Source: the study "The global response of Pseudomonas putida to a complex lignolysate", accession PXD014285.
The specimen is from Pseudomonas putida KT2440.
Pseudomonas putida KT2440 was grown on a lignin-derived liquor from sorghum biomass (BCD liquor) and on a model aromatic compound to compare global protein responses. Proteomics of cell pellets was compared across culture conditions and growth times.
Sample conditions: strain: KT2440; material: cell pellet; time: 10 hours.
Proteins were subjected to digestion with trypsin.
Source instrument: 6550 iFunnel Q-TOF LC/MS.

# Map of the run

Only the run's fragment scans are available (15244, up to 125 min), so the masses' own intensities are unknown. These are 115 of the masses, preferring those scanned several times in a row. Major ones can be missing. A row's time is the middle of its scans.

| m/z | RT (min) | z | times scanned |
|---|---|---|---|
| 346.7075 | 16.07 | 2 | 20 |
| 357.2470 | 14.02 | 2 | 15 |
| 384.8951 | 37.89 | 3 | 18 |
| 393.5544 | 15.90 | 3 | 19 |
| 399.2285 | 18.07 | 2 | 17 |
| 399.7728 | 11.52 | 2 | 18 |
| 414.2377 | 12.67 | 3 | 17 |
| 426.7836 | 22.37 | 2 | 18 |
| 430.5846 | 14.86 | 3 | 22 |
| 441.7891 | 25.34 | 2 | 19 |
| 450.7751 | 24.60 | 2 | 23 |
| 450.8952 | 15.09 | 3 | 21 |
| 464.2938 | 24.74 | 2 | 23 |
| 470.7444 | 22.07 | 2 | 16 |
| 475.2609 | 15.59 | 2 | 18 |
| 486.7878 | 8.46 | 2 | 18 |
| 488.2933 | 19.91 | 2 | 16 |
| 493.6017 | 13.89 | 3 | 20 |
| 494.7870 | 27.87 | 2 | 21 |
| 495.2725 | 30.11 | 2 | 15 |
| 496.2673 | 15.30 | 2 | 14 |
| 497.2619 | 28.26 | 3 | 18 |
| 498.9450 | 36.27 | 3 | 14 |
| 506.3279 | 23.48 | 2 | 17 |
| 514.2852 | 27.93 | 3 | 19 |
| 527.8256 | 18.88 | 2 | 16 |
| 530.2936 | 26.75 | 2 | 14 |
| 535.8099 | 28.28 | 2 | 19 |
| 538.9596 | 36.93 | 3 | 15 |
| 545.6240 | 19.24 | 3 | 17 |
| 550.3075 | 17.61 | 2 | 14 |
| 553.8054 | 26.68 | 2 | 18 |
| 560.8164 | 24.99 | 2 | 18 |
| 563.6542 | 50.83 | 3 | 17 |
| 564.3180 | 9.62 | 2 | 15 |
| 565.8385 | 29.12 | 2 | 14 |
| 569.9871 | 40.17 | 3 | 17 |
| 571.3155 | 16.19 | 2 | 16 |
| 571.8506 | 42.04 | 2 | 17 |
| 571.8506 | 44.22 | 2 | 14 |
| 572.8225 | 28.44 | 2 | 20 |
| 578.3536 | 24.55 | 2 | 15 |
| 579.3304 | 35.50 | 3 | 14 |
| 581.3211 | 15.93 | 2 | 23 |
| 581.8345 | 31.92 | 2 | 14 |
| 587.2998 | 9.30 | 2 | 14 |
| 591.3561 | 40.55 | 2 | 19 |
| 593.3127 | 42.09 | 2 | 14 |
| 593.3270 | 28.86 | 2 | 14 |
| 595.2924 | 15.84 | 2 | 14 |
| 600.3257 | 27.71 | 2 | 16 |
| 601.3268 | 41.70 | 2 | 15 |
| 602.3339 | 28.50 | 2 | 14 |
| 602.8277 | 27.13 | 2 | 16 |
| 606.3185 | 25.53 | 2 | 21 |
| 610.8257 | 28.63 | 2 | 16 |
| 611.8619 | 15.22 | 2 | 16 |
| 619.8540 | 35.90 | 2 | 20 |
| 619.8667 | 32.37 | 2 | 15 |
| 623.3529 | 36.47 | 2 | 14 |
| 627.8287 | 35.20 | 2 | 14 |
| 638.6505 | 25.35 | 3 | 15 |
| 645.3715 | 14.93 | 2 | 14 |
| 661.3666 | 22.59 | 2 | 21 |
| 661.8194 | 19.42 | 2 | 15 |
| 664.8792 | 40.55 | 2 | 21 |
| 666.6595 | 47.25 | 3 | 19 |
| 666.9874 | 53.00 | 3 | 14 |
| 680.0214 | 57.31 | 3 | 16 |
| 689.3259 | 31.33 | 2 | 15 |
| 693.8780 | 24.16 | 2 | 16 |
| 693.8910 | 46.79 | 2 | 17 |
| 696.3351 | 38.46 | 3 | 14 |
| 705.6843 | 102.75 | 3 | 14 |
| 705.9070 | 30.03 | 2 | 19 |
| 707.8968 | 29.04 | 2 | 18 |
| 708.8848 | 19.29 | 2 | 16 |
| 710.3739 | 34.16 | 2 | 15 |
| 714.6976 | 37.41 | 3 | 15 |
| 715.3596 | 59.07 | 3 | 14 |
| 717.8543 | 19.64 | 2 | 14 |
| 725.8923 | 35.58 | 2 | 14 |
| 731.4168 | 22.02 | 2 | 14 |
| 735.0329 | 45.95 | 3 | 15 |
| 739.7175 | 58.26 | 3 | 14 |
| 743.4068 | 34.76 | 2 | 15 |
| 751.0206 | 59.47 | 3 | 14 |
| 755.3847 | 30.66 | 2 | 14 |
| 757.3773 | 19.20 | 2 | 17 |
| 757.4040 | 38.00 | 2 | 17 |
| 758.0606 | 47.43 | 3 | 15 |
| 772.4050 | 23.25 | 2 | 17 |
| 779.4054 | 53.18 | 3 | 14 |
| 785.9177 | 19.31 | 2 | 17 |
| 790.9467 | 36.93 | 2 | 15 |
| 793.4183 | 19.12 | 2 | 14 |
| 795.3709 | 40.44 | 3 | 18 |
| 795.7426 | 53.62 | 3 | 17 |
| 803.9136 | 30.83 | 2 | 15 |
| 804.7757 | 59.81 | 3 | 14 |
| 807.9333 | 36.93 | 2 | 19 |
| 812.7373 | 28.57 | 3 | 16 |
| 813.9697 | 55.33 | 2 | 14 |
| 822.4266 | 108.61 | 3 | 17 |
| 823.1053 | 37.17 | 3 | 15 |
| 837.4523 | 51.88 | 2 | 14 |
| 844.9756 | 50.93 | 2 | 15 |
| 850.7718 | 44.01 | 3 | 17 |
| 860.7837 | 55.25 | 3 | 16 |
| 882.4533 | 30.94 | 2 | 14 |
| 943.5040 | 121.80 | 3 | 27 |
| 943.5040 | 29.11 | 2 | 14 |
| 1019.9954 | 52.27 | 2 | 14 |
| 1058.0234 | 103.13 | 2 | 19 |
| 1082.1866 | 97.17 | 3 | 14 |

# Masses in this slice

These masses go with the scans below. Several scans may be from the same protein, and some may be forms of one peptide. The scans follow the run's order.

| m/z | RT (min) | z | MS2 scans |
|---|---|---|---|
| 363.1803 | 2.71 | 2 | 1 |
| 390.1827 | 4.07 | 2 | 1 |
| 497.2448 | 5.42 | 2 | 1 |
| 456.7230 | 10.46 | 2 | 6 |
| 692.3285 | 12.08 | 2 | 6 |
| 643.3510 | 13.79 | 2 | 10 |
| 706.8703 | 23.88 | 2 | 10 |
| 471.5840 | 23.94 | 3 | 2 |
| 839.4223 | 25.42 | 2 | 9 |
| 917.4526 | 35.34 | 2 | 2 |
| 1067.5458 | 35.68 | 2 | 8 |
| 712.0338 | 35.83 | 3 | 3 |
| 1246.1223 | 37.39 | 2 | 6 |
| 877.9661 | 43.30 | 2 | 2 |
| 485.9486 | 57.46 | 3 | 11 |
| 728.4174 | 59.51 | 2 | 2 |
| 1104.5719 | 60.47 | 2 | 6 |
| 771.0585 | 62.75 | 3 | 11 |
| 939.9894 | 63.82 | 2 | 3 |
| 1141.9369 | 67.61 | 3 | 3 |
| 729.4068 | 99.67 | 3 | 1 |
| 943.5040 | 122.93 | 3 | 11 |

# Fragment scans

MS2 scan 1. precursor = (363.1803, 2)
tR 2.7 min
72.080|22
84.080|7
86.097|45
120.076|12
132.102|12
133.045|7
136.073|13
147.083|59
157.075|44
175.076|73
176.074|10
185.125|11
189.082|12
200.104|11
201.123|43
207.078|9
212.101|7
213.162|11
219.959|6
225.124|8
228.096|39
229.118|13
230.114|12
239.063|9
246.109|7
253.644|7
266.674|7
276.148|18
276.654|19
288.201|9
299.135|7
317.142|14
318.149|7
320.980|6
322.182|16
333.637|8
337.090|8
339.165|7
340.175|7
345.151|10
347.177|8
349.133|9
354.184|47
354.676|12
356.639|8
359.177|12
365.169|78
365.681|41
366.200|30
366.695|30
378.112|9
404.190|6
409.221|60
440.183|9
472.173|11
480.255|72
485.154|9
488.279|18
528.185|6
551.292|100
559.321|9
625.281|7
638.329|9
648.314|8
Potential peptides:
#1 SSAASFR, probability 0.99
Protein: Aspartate ammonia-lyase (aspA, Q88C45)
Interpreted peaks:
y2	322.18
y3	409.22
y4	480.26
y5	551.29
y5++	276.15
y6	638.33
b3	246.11
b4	317.14
b3-H2O	228.10
b4-H2O	299.14
int. SAA-H2O	212.10
int. SAA	230.11

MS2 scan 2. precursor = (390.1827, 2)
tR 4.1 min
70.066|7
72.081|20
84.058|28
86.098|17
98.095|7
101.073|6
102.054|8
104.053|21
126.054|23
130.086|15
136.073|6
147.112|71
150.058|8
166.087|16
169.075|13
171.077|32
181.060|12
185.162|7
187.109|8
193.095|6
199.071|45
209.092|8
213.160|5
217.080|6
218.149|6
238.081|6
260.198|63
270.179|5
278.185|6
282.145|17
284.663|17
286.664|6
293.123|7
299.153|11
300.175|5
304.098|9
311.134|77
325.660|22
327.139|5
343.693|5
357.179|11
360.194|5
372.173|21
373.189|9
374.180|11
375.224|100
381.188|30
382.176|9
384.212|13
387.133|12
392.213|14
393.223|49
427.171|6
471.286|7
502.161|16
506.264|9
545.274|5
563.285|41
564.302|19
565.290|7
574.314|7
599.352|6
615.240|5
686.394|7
Potential peptides:
#1 ESGMDLK, probability 0.99
Protein: Chaperone protein DnaK (dnaK, Q88DU2)
Interpreted peaks:
y1	147.11
y2	260.20
y3	375.22
y4	506.26
y5	563.29
y5++	282.15
y6++	325.66
b2	217.08
y1-NH3	130.09
y5-H2O	545.27
b2-H2O	199.07
b4-H2O	387.13
b5-H2O	502.16
b6-H2O	615.24
a1	102.05
int. GMD	304.10
immonium L/I	86.10
immonium M	104.05

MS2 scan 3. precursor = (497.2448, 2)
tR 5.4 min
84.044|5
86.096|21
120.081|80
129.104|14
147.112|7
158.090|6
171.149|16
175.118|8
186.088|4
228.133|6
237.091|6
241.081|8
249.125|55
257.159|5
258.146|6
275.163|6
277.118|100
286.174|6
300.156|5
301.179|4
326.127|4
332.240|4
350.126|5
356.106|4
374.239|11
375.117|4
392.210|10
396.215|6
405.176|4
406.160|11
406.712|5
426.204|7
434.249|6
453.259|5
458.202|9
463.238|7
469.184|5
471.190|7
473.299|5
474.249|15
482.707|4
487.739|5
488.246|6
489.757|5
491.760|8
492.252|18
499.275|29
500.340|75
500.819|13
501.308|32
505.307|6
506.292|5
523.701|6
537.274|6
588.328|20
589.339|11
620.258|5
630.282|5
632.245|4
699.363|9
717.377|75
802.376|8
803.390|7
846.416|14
Potential peptides:
#1 FEEDVVQK, probability 0.99
Protein: Chaperone protein DnaK (dnaK, Q88DU2)
Interpreted peaks:
y1	147.11
y3	374.24
y4	473.30
y5	588.33
y6	717.38
y7	846.42
b2	277.12
b3	406.16
b5	620.26
y1-H2O	129.10
y2-H2O	257.16
y2-NH3	258.15
y6-H2O	699.36
a2	249.13
precursor-H2O++	488.25
int. VQ	228.13
immonium E-H2O	84.04
immonium F	120.08

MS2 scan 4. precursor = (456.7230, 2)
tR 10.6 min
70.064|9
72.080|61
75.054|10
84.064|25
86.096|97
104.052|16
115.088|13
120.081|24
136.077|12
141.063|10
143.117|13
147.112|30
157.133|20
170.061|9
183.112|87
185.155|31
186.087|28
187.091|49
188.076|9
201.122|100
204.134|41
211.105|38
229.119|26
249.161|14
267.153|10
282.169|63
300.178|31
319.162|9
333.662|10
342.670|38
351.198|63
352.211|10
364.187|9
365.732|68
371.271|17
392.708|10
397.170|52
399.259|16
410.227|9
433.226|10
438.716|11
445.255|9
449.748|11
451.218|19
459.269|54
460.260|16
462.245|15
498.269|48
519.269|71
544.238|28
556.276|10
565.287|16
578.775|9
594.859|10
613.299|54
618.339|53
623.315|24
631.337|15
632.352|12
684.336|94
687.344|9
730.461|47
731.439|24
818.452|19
Potential peptides:
#1 EVADFFGK, probability 0.99
Protein: Chaperone protein DnaK (dnaK, Q88DU2)
Interpreted peaks:
y1	147.11
y2	204.13
y3	351.20
y4	498.27
y5	613.30
y6	684.34
y6++	342.67
b2	229.12
y6-H2O++	333.66
b2-H2O	211.11
b4-H2O	397.17
b5-H2O	544.24
a2	201.12
immonium V	72.08
immonium F	120.08

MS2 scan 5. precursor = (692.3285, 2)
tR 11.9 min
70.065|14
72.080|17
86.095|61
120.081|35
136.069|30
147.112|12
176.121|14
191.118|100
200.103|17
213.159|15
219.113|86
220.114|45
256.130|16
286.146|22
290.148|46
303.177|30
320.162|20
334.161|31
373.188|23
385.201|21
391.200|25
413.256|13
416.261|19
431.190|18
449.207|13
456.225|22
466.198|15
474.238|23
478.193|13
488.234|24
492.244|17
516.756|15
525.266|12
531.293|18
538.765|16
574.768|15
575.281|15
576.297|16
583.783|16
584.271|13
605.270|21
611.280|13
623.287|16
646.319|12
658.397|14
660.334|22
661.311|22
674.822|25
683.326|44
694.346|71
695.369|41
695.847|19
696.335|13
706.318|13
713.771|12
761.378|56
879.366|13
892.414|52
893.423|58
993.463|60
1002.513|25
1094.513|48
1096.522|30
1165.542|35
Potential peptides:
#1 AFATTMTEDLQR, probability 0.99
Protein: Aspartate ammonia-lyase (aspA, Q88C45)
Interpreted peaks:
y2	303.18
y3	416.26
y4	531.29
y5	660.33
y6	761.38
y7	892.41
y8	993.46
y9	1094.51
y10	1165.54
b2	219.11
b3	290.15
b4	391.20
b5	492.24
b6	623.29
y2-NH3	286.15
y8-H2O++	488.23
y9-H2O++	538.77
y10-NH3++	574.77
b4-H2O	373.19
b5-H2O	474.24
b6-H2O	605.27
b7-H2O	706.32
a2	191.12
precursor-H2O++	683.33
int. FAT	320.16
immonium L/I	86.10
immonium F	120.08
y7 M+1	893.42

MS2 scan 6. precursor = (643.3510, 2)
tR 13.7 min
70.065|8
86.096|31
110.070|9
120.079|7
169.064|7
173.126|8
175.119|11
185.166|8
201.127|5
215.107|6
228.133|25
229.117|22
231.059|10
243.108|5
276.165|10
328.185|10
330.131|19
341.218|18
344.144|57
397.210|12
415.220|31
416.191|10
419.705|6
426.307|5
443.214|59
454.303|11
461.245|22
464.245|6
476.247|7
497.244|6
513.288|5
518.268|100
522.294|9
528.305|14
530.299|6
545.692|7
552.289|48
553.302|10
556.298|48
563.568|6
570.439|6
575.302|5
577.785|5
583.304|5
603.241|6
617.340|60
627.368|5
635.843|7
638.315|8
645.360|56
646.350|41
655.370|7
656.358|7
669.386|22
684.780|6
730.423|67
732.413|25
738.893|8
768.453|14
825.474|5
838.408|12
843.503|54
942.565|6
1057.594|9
Potential peptides:
#1 IDDVILVGGQTR, probability 0.99
Protein: Chaperone protein DnaK (dnaK, Q88DU2)
Interpreted peaks:
y1	175.12
y2	276.17
y4	461.25
y5	518.27
y6	617.34
y7	730.42
y8	843.50
y9	942.57
y10	1057.59
b2	229.12
b3	344.14
b4	443.21
b5	556.30
b6	669.39
b7	768.45
b8	825.47
a2	201.13
a4	415.22
a5	528.31
int. DD	231.06
int. GGQ	243.11
int. DVI	328.19
int. DDV	330.13
immonium L/I	86.10

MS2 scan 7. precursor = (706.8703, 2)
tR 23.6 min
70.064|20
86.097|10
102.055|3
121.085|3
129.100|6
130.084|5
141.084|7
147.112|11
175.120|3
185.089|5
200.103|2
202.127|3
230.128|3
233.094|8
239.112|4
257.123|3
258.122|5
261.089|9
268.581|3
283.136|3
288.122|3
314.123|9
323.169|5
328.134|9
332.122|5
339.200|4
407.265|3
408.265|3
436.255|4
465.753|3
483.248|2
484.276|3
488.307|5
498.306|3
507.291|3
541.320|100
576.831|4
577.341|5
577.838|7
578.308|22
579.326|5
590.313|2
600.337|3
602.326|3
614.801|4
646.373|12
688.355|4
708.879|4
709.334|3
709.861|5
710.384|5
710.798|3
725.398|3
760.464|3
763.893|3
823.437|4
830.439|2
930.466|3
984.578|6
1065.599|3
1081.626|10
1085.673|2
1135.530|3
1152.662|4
Potential peptides:
#1 EMAPPQISAEVLK, probability 0.99
Protein: Chaperone protein DnaK (dnaK, Q88DU2)
Interpreted peaks:
y1	147.11
y4	488.31
y6	646.37
y9	984.58
y10	1081.63
y10++	541.32
y11	1152.66
y11++	576.83
b2	261.09
b3	332.12
y1-NH3	130.08
y9-NH3++	484.28
b11-H2O	1135.53
a1	102.06
a2	233.09
int. PPQ	323.17
int. PQI	339.20
int. PPQI	436.26
immonium P	70.06
immonium L/I	86.10

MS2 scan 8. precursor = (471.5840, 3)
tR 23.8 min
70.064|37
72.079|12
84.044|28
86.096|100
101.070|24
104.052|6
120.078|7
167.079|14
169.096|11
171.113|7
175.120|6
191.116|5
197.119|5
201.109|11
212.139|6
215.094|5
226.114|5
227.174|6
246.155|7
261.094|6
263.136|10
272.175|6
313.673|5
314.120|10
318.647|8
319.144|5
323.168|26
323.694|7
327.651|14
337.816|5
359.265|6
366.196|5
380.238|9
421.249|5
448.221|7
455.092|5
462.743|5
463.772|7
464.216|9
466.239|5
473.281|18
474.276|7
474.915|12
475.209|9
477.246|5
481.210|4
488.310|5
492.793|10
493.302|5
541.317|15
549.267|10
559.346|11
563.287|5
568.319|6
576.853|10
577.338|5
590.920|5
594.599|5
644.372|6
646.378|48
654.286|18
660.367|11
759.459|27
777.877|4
The same neutral mass as scan 7, at another charge and at about the same time. Recurring here: that scan's b2, y4, y6 and y10++.
Potential peptides:
#1 EMAPPQISAEVLK, probability 0.99
Protein: Chaperone protein DnaK (dnaK, Q88DU2)
Interpreted peaks:
y3	359.27
y4	488.31
y5	559.35
y6	646.38
y6++	323.69
y7	759.46
y7++	380.24
y9++	492.79
y10++	541.32
b2	261.09
b6	654.29
y11-NH3++	568.32
b3-H2O	314.12
immonium P	70.06
immonium V	72.08
immonium E-H2O	84.04
immonium L/I	86.10
immonium Q	101.07
immonium M	104.05

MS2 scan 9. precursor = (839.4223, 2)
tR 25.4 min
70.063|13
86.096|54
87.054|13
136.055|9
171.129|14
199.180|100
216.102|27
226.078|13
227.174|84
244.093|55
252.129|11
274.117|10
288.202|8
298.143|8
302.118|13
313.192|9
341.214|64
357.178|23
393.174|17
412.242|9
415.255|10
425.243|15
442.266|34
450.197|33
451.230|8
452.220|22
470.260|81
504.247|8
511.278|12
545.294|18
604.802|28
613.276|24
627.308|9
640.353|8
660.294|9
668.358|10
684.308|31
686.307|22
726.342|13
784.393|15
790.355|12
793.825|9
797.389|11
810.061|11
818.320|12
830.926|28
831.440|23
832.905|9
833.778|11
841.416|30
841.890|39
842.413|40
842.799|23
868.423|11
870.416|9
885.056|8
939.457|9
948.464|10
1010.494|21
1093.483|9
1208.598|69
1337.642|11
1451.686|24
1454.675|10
Potential peptides:
#1 IINEPTAAALAYGMDK, probability 0.99
Protein: Chaperone protein DnaK (dnaK, Q88DU2)
Interpreted peaks:
y3	393.17
y4	450.20
y5	613.28
y6	684.31
y7	797.39
y8	868.42
y9	939.46
y10	1010.49
y12	1208.60
y12++	604.80
y13	1337.64
y14	1451.69
y14++	726.34
b2	227.17
b3	341.21
b4	470.26
b6	668.36
a2	199.18
a4	442.27
precursor-NH3++	830.93
int. NE	244.09
int. INE	357.18
immonium P	70.06
immonium L/I	86.10

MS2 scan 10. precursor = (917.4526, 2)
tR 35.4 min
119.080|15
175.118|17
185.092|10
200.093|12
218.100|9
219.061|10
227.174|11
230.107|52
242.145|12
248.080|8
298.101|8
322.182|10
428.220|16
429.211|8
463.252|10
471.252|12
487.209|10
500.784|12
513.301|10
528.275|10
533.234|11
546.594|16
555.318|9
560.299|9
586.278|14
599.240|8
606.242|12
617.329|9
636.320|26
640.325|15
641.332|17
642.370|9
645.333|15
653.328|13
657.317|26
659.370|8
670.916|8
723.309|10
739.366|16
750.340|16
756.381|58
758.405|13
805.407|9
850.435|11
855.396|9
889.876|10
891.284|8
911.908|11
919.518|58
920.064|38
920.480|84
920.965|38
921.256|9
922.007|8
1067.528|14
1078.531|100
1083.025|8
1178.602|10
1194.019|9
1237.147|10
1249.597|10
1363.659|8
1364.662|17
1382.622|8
Potential peptides:
#1 TQLQDAVPMTLGQEFR, probability 0.99
Protein: Aspartate ammonia-lyase (aspA, Q88C45)
Interpreted peaks:
y1	175.12
y2	322.18
y7	850.44
y9	1078.53
y12	1363.66
b4	471.25
b5	586.28
b6	657.32
b7	756.38
b7-NH3	739.37
int. VPMT	429.21

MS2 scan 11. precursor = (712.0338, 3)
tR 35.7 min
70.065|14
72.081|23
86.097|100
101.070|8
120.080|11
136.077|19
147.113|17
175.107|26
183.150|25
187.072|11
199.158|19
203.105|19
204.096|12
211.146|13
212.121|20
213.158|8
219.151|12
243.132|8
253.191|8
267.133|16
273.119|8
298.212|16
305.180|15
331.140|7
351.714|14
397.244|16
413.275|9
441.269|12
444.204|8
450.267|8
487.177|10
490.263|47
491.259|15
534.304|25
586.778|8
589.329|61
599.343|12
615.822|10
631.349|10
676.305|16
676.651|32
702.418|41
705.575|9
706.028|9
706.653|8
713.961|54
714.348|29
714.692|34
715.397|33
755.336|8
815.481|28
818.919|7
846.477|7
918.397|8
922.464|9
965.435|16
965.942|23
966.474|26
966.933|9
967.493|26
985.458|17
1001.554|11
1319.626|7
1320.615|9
Potential peptides:
#1 TTPSIVAYANDGEILVGQSAK, probability 0.99
Protein: Chaperone protein DnaK (dnaK, Q88DU2)
Interpreted peaks:
y1	147.11
y3	305.18
y5	490.26
y6	589.33
y7	702.42
y7++	351.71
y10	1001.55
y12++	615.82
b2	203.11
b6	599.34
b13	1319.63
a2	175.11
precursor-H2O+++	706.03
int. GQS	273.12
int. PSIV	397.24
int. PSIVAY	631.35
immonium P	70.07
immonium V	72.08
immonium L/I	86.10
immonium Q	101.07
immonium Y	136.08

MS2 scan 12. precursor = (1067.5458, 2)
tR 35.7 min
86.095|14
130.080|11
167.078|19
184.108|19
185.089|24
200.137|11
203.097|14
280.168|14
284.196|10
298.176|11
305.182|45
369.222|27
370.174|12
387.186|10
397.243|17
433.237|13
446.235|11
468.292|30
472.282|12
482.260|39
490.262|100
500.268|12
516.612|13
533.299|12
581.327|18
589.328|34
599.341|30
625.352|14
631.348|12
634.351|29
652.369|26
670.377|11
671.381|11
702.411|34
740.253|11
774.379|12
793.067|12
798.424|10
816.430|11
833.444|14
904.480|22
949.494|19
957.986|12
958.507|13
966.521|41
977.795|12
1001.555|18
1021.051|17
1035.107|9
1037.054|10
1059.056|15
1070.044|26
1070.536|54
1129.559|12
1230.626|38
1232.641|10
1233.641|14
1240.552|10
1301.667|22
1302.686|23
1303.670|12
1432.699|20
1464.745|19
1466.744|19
Same neutral mass as scan 11, at another charge and at about the same time. The peaks in common include scan 11's b6, y3, y5, y6, y7 and y10.
Potential peptides:
#1 TTPSIVAYANDGEILVGQSAK, probability 0.99
Protein: Chaperone protein DnaK (dnaK, Q88DU2)
Interpreted peaks:
y3	305.18
y4	433.24
y5	490.26
y6	589.33
y7	702.41
y10	1001.56
y12	1230.63
y13	1301.67
y14	1464.75
y19++	966.52
b4	387.19
b5	500.27
b6	599.34
b7	670.38
b8	833.44
b9	904.48
b14	1432.70
y19-NH3++	957.99
b2-H2O	185.09
b5-H2O	482.26
b6-H2O	581.33
b7-H2O	652.37
precursor-NH3++	1059.06
int. IVA	284.20
int. PSI	298.18
int. PSIV	397.24
int. PSIVAY	631.35
immonium L/I	86.10

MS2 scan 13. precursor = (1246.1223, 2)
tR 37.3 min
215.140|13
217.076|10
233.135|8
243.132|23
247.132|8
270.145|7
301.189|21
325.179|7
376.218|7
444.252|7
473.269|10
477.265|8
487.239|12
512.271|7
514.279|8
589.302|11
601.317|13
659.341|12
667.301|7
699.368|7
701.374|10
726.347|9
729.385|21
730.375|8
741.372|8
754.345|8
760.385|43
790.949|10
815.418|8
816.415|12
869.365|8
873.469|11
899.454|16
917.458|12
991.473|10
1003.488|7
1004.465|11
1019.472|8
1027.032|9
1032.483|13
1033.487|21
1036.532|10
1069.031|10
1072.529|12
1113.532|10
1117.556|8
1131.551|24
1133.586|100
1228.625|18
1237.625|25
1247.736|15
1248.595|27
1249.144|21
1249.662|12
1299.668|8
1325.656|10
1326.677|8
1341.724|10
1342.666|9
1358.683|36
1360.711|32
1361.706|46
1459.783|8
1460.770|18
Potential peptides:
#1 IELSSAQSTDVNLPYITADATGPK, probability 0.99
Protein: Chaperone protein DnaK (dnaK, Q88DU2)
Interpreted peaks:
y3	301.19
y5	473.27
y7	659.34
y8	760.39
y9	873.47
y10	1036.53
y11	1133.59
y13	1360.71
y14	1459.78
b2	243.13
b6	601.32
b7	729.39
b8	816.42
b9	917.46
b10	1032.48
b11	1131.55
b13	1358.68
b5-H2O	512.27
b9-H2O	899.45
b11-H2O	1113.53
a2	215.14
precursor-NH3++	1237.63
y13 M+1	1361.71

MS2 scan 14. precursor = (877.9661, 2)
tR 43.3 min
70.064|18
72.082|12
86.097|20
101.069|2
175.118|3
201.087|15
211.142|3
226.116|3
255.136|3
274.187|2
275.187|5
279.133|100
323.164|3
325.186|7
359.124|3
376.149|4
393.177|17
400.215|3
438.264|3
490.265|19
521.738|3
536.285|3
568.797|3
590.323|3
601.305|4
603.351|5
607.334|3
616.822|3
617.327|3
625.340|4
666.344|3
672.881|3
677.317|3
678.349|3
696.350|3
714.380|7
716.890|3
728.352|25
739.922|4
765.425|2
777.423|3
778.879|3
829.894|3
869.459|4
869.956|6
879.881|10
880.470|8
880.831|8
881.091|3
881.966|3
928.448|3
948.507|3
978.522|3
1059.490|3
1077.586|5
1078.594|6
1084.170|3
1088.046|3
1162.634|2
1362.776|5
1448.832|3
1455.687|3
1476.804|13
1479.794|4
Potential peptides:
#1 ELVEHSIGLVTALNPY, probability 0.50
Protein: Aspartate ammonia-lyase (aspA, Q88C45), if the peptide is right
Interpreted peaks:
y2	279.13
y3	393.18
y6	678.35
y7	777.42
b9	978.52
b10	1077.59
b12++	625.34
b13	1362.78
b14	1476.80
y3-NH3	376.15
b6-H2O	677.32
b13-H2O++	672.88
precursor-NH3++	869.46
int. LNP	325.19
int. TALN	400.22
immonium P	70.06
immonium V	72.08
immonium L/I	86.10
precursor-NH3++ M+1	869.96
b10 M+1	1078.59

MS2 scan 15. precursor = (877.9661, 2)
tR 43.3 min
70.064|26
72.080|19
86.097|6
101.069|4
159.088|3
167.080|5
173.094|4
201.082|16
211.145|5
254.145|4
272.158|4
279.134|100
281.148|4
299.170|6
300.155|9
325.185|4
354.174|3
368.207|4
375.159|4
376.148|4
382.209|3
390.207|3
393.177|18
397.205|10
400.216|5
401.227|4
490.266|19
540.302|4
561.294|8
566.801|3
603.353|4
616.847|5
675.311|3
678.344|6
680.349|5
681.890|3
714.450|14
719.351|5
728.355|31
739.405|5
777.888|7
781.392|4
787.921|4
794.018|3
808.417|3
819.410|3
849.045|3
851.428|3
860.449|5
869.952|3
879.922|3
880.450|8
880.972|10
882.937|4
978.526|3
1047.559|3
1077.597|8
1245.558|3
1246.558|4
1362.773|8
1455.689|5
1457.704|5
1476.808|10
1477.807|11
Potential peptides:
#1 ELVEHSIGLVTALNPY, probability 0.60
Protein: Aspartate ammonia-lyase (aspA, Q88C45), if the peptide is right
Interpreted peaks:
y2	279.13
y3	393.18
y6	678.34
b7	808.42
b9	978.53
b10	1077.60
b13	1362.77
b13++	681.89
b14	1476.81
y3-NH3	376.15
int. TA	173.09
int. VTA	272.16
int. ALN	299.17
int. LNP	325.19
immonium P	70.06
immonium V	72.08
immonium L/I	86.10
b14 M+1	1477.81

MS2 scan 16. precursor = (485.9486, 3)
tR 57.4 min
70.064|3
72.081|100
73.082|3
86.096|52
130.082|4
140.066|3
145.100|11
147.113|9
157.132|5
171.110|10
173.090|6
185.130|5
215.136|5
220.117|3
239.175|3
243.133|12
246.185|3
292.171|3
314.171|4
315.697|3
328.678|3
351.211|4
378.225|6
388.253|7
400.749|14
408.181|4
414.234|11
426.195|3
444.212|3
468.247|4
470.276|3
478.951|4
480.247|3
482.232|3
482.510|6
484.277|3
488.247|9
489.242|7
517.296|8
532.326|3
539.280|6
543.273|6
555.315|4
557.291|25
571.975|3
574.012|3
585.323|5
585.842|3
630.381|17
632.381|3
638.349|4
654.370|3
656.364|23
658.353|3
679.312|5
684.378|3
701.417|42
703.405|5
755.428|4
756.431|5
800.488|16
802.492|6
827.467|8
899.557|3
Potential peptides:
#1 TAIEAAVVALEAAVK, probability 0.99
Protein: Chaperone protein DnaK (dnaK, Q88DU2)
Interpreted peaks:
y1	147.11
y2	246.19
y4	388.25
y5	517.30
y6	630.38
y6++	315.70
y7	701.42
y7++	351.21
y8	800.49
y8++	400.75
y9	899.56
y12++	585.84
b2	173.09
b6	557.29
b7	656.36
b8	755.43
b5-H2O	468.25
b6-H2O	539.28
b7-H2O	638.35
a2	145.10
int. AI-CO	157.13
int. AI	185.13
int. IE	243.13
int. AIE	314.17
immonium V	72.08
immonium L/I	86.10

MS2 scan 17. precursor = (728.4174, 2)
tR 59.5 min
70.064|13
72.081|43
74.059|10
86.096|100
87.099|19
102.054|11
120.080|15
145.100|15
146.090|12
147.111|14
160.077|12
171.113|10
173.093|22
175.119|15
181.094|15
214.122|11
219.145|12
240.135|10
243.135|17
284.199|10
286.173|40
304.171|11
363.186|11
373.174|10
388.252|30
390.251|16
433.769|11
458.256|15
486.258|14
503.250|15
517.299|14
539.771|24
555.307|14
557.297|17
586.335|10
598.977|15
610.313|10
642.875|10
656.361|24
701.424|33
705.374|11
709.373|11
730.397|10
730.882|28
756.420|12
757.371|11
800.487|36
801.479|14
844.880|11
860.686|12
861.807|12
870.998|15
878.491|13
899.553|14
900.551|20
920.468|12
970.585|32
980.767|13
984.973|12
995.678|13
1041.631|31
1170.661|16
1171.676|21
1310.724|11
Same neutral mass as scan 16, at another charge, but 2 min later. Recurring here: scan 16's b6, b7, y1, y4, y5, y7, y8 and y9.
Potential peptides:
#1 TAIEAAVVALEAAVK, probability 0.99
Protein: Chaperone protein DnaK (dnaK, Q88DU2)
Interpreted peaks:
y1	147.11
y4	388.25
y5	517.30
y7	701.42
y8	800.49
y9	899.55
y10	970.59
y11	1041.63
y12	1170.66
b2	173.09
b3	286.17
b5	486.26
b6	557.30
b7	656.36
a1	74.06
a2	145.10
int. AV	171.11
int. IE	243.14
int. VAL	284.20
immonium V	72.08
immonium L/I	86.10
immonium E	102.05
immonium L/I M+1	87.10

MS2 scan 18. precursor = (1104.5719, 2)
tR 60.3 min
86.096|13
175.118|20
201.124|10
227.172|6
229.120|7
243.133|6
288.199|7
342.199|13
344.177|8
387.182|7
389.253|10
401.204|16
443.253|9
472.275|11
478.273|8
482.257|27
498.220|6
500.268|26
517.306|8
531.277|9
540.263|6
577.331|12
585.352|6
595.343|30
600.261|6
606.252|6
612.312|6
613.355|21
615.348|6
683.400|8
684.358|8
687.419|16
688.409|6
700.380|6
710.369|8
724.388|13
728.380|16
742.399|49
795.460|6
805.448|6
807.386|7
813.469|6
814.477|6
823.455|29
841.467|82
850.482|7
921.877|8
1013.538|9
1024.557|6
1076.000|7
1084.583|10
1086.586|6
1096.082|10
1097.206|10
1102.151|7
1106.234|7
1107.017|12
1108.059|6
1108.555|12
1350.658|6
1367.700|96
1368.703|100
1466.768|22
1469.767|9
Potential peptides:
#1 DLLGTLEVPADAYYGIQTLR, probability 0.99
Protein: Aspartate ammonia-lyase (aspA, Q88C45)
Interpreted peaks:
y1	175.12
y2	288.20
y3	389.25
y4	517.31
y6	687.42
y7	850.48
y8	1013.54
y9	1084.58
y12	1367.70
y12++	684.36
y13	1466.77
b2	229.12
b3	342.20
b5	500.27
b6	613.36
b7	742.40
b8	841.47
y12-NH3	1350.66
b5-H2O	482.26
b6-H2O	595.34
b7-H2O	724.39
b8-H2O	823.46
a2	201.12
a5	472.28
a8	813.47
precursor-NH3++	1096.08
int. LE	243.13
int. GTLE	401.20
int. TLEV	443.25
immonium L/I	86.10
a8 M+1	814.48
y12 M+1	1368.70

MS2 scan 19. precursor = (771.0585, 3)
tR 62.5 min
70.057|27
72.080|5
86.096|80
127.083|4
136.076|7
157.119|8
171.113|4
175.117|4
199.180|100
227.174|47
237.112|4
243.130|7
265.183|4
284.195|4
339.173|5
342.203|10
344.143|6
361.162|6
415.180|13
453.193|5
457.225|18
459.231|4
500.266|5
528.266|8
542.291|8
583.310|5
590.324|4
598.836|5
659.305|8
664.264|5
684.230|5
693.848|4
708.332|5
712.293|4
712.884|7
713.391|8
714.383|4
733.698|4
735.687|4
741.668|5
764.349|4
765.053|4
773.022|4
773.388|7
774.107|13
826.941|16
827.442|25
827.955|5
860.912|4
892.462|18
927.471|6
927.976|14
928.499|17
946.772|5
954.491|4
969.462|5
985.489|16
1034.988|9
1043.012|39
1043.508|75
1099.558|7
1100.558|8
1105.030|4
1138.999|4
Potential peptides:
#1 LLDDAMLDDILRPENMIAPR, probability 0.99
Protein: Aspartate ammonia-lyase (aspA, Q88C45)
Interpreted peaks:
y1	175.12
y8	927.47
y9++	542.29
y10++	598.84
y12++	712.88
y14++	826.94
y15++	892.46
y16++	927.98
y17++	985.49
y18++	1043.01
y19++	1099.56
b2	227.17
b3	342.20
b4	457.23
b5	528.27
b6	659.31
y10-NH3++	590.32
a2	199.18
a5	500.27
precursor-H2O+++	765.05
int. LDD	344.14
int. LDDA	415.18
immonium L/I	86.10
y12++ M+1	713.39
y14++ M+1	827.44
y18++ M+1	1043.51

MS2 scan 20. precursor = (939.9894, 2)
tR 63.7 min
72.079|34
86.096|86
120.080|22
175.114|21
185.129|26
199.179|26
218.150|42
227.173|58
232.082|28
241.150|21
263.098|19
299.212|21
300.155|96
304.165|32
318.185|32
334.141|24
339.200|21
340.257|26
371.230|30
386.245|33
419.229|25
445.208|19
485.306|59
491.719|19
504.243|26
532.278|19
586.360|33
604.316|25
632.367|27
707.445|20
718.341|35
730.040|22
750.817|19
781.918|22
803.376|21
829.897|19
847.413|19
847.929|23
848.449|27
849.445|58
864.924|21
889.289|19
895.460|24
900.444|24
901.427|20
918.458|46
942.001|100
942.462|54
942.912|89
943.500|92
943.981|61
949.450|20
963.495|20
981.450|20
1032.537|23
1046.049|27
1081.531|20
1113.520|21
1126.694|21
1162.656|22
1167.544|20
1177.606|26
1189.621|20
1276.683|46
Potential peptides:
#1 LADFGVDSLITDFPGLAK, probability 0.99
Protein: Glycerophosphoryl diester phosphodiesterase (ugpQ, Q88KY7)
Interpreted peaks:
y2	218.15
y5	485.31
y6	632.37
y8	848.45
y12	1276.68
y16++	847.93
b2	185.13
b3	300.16
b5	504.24
b7	718.34
b9	918.46
y4-NH3	371.23
y15-NH3++	781.92
b9-H2O	900.44
int. FGV	304.17
int. ADF	334.14
int. PGLA	339.20
immonium V	72.08
immonium L/I	86.10
immonium F	120.08

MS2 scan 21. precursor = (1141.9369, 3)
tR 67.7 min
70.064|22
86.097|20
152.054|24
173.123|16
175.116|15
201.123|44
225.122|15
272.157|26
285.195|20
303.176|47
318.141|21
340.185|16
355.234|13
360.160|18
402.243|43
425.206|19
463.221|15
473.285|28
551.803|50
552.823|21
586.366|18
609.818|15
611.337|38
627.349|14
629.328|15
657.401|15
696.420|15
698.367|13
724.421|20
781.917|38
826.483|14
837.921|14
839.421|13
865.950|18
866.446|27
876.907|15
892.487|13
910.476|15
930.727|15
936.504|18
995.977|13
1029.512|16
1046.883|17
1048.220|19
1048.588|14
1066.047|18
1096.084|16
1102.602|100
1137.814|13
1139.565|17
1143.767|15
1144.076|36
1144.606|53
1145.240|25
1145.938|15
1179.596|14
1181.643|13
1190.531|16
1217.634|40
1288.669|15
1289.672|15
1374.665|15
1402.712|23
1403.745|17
Potential peptides:
#1 SLAPELLTEINLGGTAIGTGINADPGYQALAVQR, probability 0.90
Protein: Aspartate ammonia-lyase (aspA, Q88C45)
Interpreted peaks:
y1	175.12
y2	303.18
y3	402.24
y4	473.29
y5	586.37
y6	657.40
y10	1102.60
y10++	551.80
y11	1217.63
y12	1288.67
y13	1402.71
y17++	865.95
b2	201.12
b3	272.16
b6	611.34
b7	724.42
b11	1181.64
b9-H2O	936.50
int. PEL	340.19
int. ALAV	355.23
immonium P	70.06
immonium L/I	86.10
y17++ M+1	866.45
y12 M+1	1289.67

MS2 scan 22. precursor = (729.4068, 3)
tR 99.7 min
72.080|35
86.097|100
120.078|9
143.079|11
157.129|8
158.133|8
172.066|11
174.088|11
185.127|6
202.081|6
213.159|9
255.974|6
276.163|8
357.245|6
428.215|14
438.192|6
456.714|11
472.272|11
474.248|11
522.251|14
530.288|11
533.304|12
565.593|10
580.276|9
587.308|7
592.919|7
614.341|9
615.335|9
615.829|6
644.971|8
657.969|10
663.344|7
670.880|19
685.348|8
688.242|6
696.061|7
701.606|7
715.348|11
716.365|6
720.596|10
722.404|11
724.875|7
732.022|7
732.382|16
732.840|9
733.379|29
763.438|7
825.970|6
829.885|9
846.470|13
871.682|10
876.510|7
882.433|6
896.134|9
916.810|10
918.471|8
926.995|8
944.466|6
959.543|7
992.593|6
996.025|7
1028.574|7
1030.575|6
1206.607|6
Potential peptides:
#1 AAGLDFQQLVLAILAESVATR, probability 0.85
Protein: D-alanine--D-alanine ligase B (ddlB, Q88N74)
Interpreted peaks:
y2	276.16
y5	533.30
y7	733.38
y8	846.47
y9	959.54
y10	1030.58
b2	143.08
b5	428.22
b9	944.47
y7-NH3	716.37
immonium V	72.08
immonium L/I	86.10
immonium F	120.08

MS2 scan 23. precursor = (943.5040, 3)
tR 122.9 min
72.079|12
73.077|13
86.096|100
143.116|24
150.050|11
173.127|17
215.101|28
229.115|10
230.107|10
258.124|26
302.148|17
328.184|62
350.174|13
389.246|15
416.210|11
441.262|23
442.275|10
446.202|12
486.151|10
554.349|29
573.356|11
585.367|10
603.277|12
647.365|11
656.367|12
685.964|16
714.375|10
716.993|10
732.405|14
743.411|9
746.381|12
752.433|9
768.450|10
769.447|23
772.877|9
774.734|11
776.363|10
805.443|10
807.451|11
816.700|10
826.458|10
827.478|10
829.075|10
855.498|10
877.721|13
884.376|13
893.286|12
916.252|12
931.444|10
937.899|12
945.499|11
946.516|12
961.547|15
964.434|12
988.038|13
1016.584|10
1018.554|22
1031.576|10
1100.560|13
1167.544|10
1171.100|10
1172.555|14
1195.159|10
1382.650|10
Potential peptides:
#1 DVLLLDVSPLTLGIETMGGVMTALIEK, probability 0.90
Protein: Chaperone protein DnaK (dnaK, Q88DU2)
Interpreted peaks:
y5	573.36
y7	805.44
y9	961.55
y10	1018.55
b2	215.10
b3	328.18
b4	441.26
b5	554.35
b7	768.45
immonium V	72.08
immonium L/I	86.10

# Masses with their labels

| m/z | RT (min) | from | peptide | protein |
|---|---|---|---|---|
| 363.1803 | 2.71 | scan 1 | SSAASFR | aspA |
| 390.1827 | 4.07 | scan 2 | ESGMDLK | dnaK |
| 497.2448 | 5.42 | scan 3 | FEEDVVQK | dnaK |
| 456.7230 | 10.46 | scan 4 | EVADFFGK | dnaK |
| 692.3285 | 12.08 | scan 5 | AFATTMTEDLQR | aspA |
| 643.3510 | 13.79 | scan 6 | IDDVILVGGQTR | dnaK |
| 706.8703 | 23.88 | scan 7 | EMAPPQISAEVLK | dnaK |
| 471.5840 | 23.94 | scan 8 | EMAPPQISAEVLK | dnaK |
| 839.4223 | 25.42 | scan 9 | IINEPTAAALAYGMDK | dnaK |
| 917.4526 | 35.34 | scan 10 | TQLQDAVPMTLGQEFR | aspA |
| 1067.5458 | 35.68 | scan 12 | TTPSIVAYANDGEILVGQSAK | dnaK |
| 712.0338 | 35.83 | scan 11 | TTPSIVAYANDGEILVGQSAK | dnaK |
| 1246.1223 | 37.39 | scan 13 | IELSSAQSTDVNLPYITADATGPK | dnaK |
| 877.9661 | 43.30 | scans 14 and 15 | ELVEHSIGLVTALNPY (uncertain) | aspA, if the peptide is right |
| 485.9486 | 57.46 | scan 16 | TAIEAAVVALEAAVK | dnaK |
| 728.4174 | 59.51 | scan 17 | TAIEAAVVALEAAVK | dnaK |
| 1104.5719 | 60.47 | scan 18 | DLLGTLEVPADAYYGIQTLR | aspA |
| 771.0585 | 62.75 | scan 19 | LLDDAMLDDILRPENMIAPR | aspA |
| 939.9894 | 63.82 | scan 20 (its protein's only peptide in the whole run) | LADFGVDSLITDFPGLAK | ugpQ (rests on one peptide) |
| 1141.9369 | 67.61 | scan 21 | SLAPELLTEINLGGTAIGTGINADPGYQALAVQR | aspA |
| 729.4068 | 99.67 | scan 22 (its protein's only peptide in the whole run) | AAGLDFQQLVLAILAESVATR | ddlB (rests on one peptide) |
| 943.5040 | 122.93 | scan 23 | DVLLLDVSPLTLGIETMGGVMTALIEK | dnaK |

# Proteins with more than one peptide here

- Scans 1, 5, 10, 18, 19 and 21: 6 peptides of Aspartate ammonia-lyase (aspA, Q88C45). These scans cover residues 6-12, 16-35, 195-222, 225-258 and 453-472 of its 478 residues. Scans 14 and 15 may belong here too.
- Scans 2, 3, 4, 6, 7, 8, 9, 11, 12, 13, 16, 17 and 23: 10 peptides of Chaperone protein DnaK (dnaK, Q88DU2). These scans cover residues 35-55, 77-84, 109-121, 168-183, 247-253, 271-294, 334-345, 352-359, 388-414 and 563-577 of its 641 residues.